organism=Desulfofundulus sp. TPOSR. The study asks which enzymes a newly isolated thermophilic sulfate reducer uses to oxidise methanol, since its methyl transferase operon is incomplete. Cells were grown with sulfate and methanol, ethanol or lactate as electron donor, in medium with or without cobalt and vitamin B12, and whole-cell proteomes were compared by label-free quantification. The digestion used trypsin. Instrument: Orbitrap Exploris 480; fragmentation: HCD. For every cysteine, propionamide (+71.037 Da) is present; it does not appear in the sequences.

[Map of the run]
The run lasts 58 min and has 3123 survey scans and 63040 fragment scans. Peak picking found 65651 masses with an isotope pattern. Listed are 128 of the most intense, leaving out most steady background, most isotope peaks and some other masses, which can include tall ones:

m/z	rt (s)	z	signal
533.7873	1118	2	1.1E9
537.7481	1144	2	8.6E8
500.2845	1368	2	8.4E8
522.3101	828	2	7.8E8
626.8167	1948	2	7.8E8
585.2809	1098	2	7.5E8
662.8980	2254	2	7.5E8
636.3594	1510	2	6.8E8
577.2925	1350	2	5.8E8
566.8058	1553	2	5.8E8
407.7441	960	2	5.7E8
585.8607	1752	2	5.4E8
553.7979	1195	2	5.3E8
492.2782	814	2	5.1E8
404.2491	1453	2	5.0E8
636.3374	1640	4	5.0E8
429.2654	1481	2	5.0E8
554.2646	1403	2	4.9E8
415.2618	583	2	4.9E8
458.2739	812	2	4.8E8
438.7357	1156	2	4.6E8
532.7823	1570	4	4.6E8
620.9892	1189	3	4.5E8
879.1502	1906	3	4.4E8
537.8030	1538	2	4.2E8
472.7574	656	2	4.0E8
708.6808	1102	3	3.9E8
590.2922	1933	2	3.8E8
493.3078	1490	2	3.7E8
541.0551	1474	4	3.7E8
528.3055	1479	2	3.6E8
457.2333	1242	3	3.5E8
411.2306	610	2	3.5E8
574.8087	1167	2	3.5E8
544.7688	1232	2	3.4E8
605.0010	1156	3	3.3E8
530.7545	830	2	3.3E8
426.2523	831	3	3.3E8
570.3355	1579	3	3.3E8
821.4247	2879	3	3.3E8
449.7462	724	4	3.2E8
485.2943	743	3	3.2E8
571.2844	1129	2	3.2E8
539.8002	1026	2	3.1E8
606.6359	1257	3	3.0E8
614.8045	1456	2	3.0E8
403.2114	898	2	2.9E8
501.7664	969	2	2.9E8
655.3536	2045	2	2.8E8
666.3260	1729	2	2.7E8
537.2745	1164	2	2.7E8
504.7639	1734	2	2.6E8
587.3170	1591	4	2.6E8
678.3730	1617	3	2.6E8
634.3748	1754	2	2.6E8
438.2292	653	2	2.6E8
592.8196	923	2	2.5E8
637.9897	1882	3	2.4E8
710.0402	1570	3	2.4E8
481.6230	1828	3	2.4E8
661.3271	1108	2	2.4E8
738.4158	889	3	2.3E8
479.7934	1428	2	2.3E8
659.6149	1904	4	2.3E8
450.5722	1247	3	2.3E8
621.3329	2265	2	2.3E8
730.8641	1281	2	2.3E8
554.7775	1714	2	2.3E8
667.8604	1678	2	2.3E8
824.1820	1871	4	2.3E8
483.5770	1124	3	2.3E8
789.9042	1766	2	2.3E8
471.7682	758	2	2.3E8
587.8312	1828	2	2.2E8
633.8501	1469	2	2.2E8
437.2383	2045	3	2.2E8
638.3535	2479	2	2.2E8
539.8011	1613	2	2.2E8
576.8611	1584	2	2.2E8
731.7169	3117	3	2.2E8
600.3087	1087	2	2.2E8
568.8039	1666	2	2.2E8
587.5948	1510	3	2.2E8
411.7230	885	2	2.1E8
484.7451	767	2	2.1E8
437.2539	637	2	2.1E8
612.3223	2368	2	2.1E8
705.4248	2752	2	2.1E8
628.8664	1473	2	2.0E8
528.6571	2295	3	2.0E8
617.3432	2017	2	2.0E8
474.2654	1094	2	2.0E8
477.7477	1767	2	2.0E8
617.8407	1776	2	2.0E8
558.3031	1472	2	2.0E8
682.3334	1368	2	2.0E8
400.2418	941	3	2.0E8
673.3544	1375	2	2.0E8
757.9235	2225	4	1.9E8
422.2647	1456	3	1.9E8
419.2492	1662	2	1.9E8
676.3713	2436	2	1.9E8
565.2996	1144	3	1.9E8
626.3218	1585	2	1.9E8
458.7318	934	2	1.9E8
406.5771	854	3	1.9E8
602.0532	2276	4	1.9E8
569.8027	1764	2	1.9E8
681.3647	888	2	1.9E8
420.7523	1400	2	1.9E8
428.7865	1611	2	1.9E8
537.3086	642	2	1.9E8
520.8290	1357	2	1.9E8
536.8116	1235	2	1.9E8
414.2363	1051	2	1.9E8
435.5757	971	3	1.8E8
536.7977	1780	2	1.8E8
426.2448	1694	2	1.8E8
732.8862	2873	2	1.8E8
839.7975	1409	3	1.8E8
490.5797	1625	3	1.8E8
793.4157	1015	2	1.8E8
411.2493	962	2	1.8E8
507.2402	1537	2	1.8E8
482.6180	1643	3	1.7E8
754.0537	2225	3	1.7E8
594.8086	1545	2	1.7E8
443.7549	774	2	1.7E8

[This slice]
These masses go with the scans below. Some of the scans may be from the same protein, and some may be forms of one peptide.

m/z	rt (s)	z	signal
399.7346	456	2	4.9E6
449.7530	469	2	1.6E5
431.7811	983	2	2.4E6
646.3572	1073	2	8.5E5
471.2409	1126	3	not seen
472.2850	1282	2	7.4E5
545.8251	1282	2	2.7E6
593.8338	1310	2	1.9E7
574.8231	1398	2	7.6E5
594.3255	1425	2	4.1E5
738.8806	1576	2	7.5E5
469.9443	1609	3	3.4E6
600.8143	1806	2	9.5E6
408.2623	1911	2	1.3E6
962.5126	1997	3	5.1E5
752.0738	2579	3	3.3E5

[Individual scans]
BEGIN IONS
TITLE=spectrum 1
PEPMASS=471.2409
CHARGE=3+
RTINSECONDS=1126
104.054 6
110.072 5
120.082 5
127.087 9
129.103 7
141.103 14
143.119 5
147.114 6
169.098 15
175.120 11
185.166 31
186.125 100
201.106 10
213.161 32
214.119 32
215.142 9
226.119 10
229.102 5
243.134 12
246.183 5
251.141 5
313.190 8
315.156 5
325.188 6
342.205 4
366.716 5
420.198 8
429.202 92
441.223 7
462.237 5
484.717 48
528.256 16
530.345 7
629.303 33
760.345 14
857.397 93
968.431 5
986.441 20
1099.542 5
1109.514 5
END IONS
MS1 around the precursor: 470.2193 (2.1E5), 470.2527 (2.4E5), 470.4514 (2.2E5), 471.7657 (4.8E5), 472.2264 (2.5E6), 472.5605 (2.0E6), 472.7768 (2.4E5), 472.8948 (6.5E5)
Candidate: NVVLEPMTSHER
Estimated confidence: 0.99
Fragment annotation: y1+ = 175.120, y3+ = 441.223, y4+ = 528.256, y5+ = 629.303, y5++ = 315.156, y6+ = 760.345, y7+ = 857.397, y7++ = 429.202, y8+ = 986.441, b2+ = 214.119, b3+ = 313.190, y7-H2O++ = 420.198, y8-H2O+ = 968.431, y8-H2O++ = 484.717, a2+ = 186.125, internal-VL-CO = 185.166, internal-PM-CO = 201.106, internal-VL = 213.161, internal-LE-CO = 215.142, internal-PM = 229.102, internal-LE = 243.134, internal-VLE = 342.205, imm. M = 104.054, imm. H = 110.072

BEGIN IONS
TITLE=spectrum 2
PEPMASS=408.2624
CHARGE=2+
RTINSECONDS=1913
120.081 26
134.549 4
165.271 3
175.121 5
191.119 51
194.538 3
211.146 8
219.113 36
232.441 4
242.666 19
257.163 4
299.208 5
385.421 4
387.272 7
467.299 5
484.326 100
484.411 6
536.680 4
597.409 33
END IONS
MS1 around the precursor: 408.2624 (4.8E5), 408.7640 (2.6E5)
Candidate: AFLPLVR
Estimated confidence: 0.98
Fragment annotation: y1+ = 175.121, y3+ = 387.272, y4+ = 484.326, y4++ = 242.666, y5+ = 597.409, y5++ = 299.208, b2+ = 219.113, y2-NH3+ = 257.163, y4-NH3+ = 467.299, a2+ = 191.119, internal-LP = 211.146, imm. F = 120.081

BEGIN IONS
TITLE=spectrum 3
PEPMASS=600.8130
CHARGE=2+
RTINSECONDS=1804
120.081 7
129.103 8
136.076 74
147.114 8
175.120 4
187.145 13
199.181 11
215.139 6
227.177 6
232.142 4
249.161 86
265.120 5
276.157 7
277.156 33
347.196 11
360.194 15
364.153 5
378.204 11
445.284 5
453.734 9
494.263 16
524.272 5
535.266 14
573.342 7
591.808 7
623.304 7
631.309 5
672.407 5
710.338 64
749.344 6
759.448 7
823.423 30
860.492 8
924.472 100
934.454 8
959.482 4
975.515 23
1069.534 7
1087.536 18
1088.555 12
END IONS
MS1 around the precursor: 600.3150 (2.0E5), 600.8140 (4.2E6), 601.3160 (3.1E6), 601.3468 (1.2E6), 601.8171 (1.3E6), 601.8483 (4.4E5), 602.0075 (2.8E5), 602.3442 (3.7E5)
Candidate: LYTISEFAEK
Estimated confidence: 0.99
Fragment annotation: y1+ = 147.114, y2+ = 276.157, y3+ = 347.196, y4+ = 494.263, y5+ = 623.304, y6+ = 710.338, y7+ = 823.423, y8+ = 924.472, y9+ = 1087.536, b2+ = 277.156, b3+ = 378.204, y1-H2O+ = 129.103, y8-H2O++ = 453.734, y9-H2O+ = 1069.534, y9-H2O++ = 535.266, b3-H2O+ = 360.194, a2+ = 249.161, parent-H2O++ = 591.808, internal-TI-CO = 187.145, internal-TI = 215.139, internal-YT = 265.120, internal-SEF = 364.153, imm. F = 120.081, imm. Y = 136.076
Further peaks fit a co-eluting peptide: LLDTSVIIDGR [z=2] - y1+ = 175.120, b2+ = 227.177, y2+ = 232.142, y5+ = 573.342, y6+ = 672.407, y8+ = 860.492, y9+ = 975.515

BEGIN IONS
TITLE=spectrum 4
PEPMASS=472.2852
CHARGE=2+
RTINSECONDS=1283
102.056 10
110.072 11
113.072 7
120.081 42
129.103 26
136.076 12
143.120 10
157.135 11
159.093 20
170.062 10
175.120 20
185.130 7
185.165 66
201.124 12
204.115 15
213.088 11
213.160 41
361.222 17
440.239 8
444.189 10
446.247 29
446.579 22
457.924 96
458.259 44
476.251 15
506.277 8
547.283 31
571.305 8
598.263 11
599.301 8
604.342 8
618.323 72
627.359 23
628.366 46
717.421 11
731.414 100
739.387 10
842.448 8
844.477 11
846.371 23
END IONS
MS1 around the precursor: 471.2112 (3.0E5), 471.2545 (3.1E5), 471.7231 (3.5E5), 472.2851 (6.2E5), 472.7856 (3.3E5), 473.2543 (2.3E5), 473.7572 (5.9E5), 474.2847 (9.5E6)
Candidate: VLLAADVSR
Estimated confidence: 0.99
Fragment annotation: y1+ = 175.120, y3+ = 361.222, y4+ = 476.251, y5+ = 547.283, y6+ = 618.323, y7+ = 731.414, y8+ = 844.477, b2+ = 213.160, a2+ = 185.165

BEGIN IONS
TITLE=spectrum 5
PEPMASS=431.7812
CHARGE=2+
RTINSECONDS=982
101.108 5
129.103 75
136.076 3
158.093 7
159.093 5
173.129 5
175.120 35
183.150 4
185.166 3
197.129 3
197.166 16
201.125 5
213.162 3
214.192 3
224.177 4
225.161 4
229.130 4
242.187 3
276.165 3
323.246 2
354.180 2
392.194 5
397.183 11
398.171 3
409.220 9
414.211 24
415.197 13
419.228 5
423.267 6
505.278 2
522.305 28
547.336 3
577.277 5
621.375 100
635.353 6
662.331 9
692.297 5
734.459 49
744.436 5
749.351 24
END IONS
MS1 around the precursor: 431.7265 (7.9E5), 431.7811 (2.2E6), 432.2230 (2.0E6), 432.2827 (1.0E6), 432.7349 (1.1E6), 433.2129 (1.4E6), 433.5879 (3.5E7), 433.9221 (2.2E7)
Candidate: KIVLYAR
Estimated confidence: 0.98
Fragment annotation: y1+ = 175.120, y3+ = 409.220, y4+ = 522.305, y5+ = 621.375, y6+ = 734.459, b2+ = 242.187, y1-NH3+ = 158.093, y2-NH3+ = 229.130, y3-NH3+ = 392.194, y4-NH3+ = 505.278, b2-H2O+ = 224.177, b2-NH3+ = 225.161, b3-H2O+ = 323.246, a1+ = 101.108, a2+ = 214.192, parent-NH3++ = 423.267, internal-IV-CO = 185.166, internal-IV = 213.162, imm. Y = 136.076

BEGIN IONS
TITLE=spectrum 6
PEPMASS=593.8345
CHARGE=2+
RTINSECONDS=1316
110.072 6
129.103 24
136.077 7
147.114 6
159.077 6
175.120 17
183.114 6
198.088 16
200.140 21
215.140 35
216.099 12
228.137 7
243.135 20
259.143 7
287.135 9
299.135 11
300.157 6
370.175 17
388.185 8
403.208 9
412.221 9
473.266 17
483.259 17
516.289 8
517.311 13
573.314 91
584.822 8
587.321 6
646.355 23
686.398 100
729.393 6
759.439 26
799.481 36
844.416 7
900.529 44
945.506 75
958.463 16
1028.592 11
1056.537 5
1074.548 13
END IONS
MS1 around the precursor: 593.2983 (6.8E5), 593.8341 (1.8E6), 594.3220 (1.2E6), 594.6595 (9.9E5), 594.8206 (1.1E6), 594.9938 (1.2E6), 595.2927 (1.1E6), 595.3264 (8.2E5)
Candidate: ASGATIIGINNR
Estimated confidence: 0.99
Fragment annotation: y1+ = 175.120, y3+ = 403.208, y4+ = 516.289, y5+ = 573.314, y6+ = 686.398, y7+ = 799.481, y8+ = 900.529, y10+ = 1028.592, b2+ = 159.077, b3+ = 216.099, b4+ = 287.135, b5+ = 388.185, b3-H2O+ = 198.088, b5-H2O+ = 370.175, b6-H2O+ = 483.259, a4+ = 259.143, parent-H2O++ = 584.822, internal-IN-CO = 200.140, internal-TI = 215.140, internal-IN = 228.137

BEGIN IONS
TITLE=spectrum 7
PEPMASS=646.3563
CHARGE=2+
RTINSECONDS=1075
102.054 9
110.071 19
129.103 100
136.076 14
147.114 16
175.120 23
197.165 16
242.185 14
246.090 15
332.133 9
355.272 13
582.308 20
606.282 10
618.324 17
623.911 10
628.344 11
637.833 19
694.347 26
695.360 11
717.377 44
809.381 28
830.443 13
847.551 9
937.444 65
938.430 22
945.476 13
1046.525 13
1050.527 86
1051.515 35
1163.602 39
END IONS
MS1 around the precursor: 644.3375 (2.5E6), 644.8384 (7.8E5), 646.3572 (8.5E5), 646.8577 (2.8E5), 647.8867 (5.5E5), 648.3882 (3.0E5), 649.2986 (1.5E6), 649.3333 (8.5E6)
Candidate: KLIQDYQVER
Estimated confidence: 0.99
Fragment annotation: y1+ = 175.120, y5+ = 694.347, y6+ = 809.381, y7+ = 937.444, y8+ = 1050.527, y9+ = 1163.602, y9++ = 582.308, b2+ = 242.185, b3+ = 355.272, parent-NH3++ = 637.833, imm. E = 102.054, imm. Y = 136.076

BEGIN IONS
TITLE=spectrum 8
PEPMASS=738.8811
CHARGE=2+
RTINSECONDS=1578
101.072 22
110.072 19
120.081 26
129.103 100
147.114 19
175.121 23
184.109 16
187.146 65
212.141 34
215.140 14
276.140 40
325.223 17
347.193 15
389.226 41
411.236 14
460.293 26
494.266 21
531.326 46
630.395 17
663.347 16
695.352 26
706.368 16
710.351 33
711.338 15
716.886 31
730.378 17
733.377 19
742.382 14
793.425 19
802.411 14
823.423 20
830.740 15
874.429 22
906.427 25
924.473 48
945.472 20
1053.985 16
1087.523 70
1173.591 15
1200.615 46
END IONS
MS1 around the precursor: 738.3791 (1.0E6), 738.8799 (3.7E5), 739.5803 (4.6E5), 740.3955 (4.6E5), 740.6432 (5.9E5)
Candidate: M(+15.99)KLYTISEFAEK picked at isotope +1
Estimated confidence: 0.99
Fragment annotation: y1+ = 147.114, y3+ = 347.193, y4+ = 494.266, y6+ = 710.351, y7+ = 823.423, y8+ = 924.473, y9+ = 1087.523, b2+ = 276.140, b3+ = 389.226, b10+ = 1200.615, y1-H2O+ = 129.103, b2-CH4SO+ = 212.141, b3-CH4SO+ = 325.223, imm. F = 120.081

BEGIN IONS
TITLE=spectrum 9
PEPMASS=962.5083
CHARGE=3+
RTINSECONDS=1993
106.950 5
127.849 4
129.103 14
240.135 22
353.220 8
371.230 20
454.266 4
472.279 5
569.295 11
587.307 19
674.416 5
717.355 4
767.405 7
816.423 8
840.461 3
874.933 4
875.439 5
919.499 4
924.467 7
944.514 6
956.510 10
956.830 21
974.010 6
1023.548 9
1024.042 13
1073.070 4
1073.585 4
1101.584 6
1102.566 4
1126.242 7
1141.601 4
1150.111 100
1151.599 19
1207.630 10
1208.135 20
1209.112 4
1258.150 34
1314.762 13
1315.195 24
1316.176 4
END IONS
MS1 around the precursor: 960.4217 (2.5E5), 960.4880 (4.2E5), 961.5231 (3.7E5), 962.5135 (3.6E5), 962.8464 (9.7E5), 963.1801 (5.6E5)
Candidate: EKITDPGVVVVSESGINSREDMLALAR
Estimated confidence: 0.90
Fragment annotation: y16++ = 874.933, y17++ = 924.467, y18++ = 974.010, y19++ = 1023.548, y20++ = 1073.070, y21++ = 1101.584, y22++ = 1150.111, y23++ = 1207.630, y24++ = 1258.150, y26+++ = 919.499, b3+ = 371.230, b4+ = 472.279, b5+ = 587.307, b8+ = 840.461, y22-NH3++ = 1141.601, b2-H2O+ = 240.135, b3-H2O+ = 353.220, b4-H2O+ = 454.266, b5-H2O+ = 569.295, parent-H2O+++ = 956.510, parent-NH3+++ = 956.830, y16++ iso1 = 875.439, y19++ iso1 = 1024.042, y23++ iso1 = 1208.135

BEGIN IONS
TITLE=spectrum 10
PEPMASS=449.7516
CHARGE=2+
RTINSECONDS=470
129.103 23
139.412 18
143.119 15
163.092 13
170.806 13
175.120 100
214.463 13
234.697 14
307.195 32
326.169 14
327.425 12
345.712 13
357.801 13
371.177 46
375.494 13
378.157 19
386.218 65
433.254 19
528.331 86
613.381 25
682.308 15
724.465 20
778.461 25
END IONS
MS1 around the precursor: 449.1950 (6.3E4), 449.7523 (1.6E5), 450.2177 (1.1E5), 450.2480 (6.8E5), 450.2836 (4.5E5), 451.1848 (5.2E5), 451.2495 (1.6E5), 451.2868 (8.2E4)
Candidate: not identified

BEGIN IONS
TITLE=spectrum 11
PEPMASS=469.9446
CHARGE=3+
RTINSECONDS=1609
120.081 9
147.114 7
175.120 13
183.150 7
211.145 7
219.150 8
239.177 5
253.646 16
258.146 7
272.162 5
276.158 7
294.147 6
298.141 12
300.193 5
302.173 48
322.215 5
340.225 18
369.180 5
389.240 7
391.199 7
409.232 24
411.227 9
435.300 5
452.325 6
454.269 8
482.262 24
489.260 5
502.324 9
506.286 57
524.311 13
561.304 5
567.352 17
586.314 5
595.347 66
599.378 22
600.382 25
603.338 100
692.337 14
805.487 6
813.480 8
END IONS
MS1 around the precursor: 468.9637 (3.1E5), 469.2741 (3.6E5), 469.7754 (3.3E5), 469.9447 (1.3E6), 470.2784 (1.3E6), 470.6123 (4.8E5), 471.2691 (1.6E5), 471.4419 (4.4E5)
Candidate: APEALLPLPPPHR
Estimated confidence: 0.99
Fragment annotation: y1+ = 175.120, y3+ = 409.232, y4+ = 506.286, y4++ = 253.646, y5+ = 603.338, y5++ = 302.173, y7+ = 813.480, b3+ = 298.141, b4+ = 369.180, b5+ = 482.262, b6+ = 595.347, b8+ = 805.487, y4-NH3+ = 489.260, y5-NH3+ = 586.314, a5+ = 454.269, a6+ = 567.352, internal-LP-CO = 183.150, internal-LP = 211.145, internal-PEAL = 411.227, internal-PEALL = 524.311

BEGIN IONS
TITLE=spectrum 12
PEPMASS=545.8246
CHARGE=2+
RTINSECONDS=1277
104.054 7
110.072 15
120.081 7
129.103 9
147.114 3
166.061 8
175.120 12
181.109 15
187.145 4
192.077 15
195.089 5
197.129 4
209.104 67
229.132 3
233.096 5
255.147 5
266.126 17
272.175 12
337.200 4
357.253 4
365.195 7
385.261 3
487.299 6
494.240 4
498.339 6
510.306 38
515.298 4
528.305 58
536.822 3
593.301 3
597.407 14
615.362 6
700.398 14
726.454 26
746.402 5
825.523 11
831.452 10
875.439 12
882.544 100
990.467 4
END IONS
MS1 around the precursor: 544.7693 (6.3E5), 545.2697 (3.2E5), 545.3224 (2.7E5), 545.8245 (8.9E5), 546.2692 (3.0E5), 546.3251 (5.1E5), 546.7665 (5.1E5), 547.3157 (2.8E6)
Candidate: no reliable match

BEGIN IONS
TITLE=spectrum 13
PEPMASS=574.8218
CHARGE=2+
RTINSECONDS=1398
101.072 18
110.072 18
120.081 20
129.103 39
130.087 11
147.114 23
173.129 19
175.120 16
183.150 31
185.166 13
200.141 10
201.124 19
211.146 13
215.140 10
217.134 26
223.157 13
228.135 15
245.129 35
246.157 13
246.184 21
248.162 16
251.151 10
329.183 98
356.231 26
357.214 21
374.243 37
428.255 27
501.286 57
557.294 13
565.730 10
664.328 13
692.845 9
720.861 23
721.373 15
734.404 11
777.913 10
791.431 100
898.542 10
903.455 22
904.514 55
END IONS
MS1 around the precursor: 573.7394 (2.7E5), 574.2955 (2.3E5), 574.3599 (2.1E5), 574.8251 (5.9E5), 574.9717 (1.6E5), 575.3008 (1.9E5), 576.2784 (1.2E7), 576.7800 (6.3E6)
Candidate: no reliable match

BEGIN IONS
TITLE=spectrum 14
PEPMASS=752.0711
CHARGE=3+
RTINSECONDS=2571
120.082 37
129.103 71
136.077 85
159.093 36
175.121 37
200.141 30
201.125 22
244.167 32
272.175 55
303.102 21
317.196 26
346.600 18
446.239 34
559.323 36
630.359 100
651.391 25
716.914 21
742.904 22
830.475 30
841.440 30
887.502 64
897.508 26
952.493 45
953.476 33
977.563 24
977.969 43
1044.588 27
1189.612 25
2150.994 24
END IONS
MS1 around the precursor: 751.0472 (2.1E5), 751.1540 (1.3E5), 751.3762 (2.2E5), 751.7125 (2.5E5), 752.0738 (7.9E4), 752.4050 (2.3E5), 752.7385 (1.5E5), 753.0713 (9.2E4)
Candidate: LGPGQVVWDIGSGTGSIAIEAAR
Estimated confidence: 0.90
Fragment annotation: y1+ = 175.121, y3+ = 317.196, y4+ = 446.239, y5+ = 559.323, y6+ = 630.359, y8+ = 830.475, y9+ = 887.502, y13+ = 1189.612, b7+ = 651.391, b9+ = 952.493, internal-SI = 201.125, imm. W = 159.093

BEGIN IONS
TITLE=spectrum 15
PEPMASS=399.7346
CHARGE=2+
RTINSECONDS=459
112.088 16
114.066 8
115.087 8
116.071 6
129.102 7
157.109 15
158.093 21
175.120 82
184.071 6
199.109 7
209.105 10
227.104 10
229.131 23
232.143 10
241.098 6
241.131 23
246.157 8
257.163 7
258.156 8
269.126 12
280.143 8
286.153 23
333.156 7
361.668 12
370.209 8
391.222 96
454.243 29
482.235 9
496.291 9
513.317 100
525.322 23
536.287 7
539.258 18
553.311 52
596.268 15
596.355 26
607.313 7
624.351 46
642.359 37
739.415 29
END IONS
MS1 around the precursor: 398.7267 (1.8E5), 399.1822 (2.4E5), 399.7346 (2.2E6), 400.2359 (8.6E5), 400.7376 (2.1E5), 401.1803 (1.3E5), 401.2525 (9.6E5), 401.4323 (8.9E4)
Candidate: REPAVAR
Estimated confidence: 0.98
Fragment annotation: y1+ = 175.120, y2+ = 246.157, y5+ = 513.317, y5++ = 257.163, y6+ = 642.359, b2+ = 286.153, b4+ = 454.243, b5+ = 553.311, b6+ = 624.351, y1-H2O+ = 157.109, y1-NH3+ = 158.093, y2-NH3+ = 229.131, y5-NH3+ = 496.291, b2-NH3+ = 269.126, b5-NH3+ = 536.287, a2+ = 258.156, a6+ = 596.355, parent-NH3++ = 391.222, internal-EP-CO = 199.109, internal-EP = 227.104, imm. R-NH3 = 112.088

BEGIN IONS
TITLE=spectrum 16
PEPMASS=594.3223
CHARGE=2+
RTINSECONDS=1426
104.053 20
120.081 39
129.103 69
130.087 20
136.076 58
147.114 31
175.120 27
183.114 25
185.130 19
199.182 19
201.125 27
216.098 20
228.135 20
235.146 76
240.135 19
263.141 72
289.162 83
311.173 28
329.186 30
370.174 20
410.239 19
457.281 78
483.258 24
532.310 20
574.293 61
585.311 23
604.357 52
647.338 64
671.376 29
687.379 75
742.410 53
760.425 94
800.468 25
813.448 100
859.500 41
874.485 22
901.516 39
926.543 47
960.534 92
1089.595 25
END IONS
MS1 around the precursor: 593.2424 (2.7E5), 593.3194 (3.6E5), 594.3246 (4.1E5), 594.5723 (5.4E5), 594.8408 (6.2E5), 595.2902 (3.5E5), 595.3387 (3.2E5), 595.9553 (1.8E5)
Compared with scan 6, the neutral mass is about 0.98 Da heavier. Shared peaks include that scan's b3+ and y1+. Moved by the same mass: scan 6's y5+ to 574.293, y6+ to 687.379, y7+ to 800.468, y8+ to 901.516.
Candidate: ASGATIIGIN(+0.98)NR
Estimated confidence: 0.85
Fragment annotation: y1+ = 175.120, y2+ = 289.162, y5+ = 574.293, y6+ = 687.379, y7+ = 800.468, y8+ = 901.516, b3+ = 216.098, b8+ = 671.376, b5-H2O+ = 370.174, b6-H2O+ = 483.258, parent-H2O++ = 585.311

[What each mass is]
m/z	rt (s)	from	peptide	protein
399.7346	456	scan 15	REPAVAR	Glycolate oxidase iron-sulfur subunit (A0A1M6KQL2)
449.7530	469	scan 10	no label	-
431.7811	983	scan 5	KIVLYAR	DNA binding domain-containing protein, excisionase family (A0A1M6GEJ8)
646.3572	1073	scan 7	KLIQDYQVER	Putative pre-16S rRNA nuclease (A0A1M6ICR1)
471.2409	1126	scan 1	NVVLEPMTSHER	khpB
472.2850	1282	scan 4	VLLAADVSR	Putative pre-16S rRNA nuclease (A0A1M6ICR1)
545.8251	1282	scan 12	no label	-
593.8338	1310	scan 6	ASGATIIGINNR	trpC
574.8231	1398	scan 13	no label	-
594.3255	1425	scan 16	ASGATIIGIN(+0.98)NR	trpC
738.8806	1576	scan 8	M(+15.99)KLYTISEFAEK picked at isotope +1	DNA binding domain-containing protein, excisionase family (A0A1M6GEJ8)
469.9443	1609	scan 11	APEALLPLPPPHR	Cobalt-precorrin 7 C15-methyltransferase (A0A1M6DKZ7)
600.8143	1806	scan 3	LYTISEFAEK	DNA binding domain-containing protein, excisionase family (A0A1M6GEJ8)
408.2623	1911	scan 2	AFLPLVR	trpC
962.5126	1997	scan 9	EKITDPGVVVVSESGINSREDMLALAR	trpC
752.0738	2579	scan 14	LGPGQVVWDIGSGTGSIAIEAAR	Cobalt-precorrin 7 C15-methyltransferase (A0A1M6DKZ7)

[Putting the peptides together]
- Scans 2, 6, 9 and 16: 3 peptides of Indole-3-glycerol phosphate synthase (trpC, A0A1M6HGS7, Desulfofundulus thermosubterraneus). These scans cover residues 100-106, 177-188 and 205-231 of its 264 residues.
- Scans 3, 5 and 8: 3 peptides of DNA binding domain-containing protein, excisionase family (SAMN02745219_01704, A0A1M6GEJ8, Desulfofundulus thermosubterraneus). These scans cover residues 1-12 and 60-66 of its 218 residues.
- Scans 4 and 7: 2 peptides of Putative pre-16S rRNA nuclease (SAMN02745219_02279, A0A1M6ICR1, Desulfofundulus thermosubterraneus). These scans cover residues 48-57 and 107-115 of its 147 residues.
- Scans 11 and 14: 2 peptides of Cobalt-precorrin 7 C15-methyltransferase (SAMN02745219_00954, A0A1M6DKZ7, Desulfofundulus thermosubterraneus). These scans cover residues 39-61 and 100-112 of its 201 residues.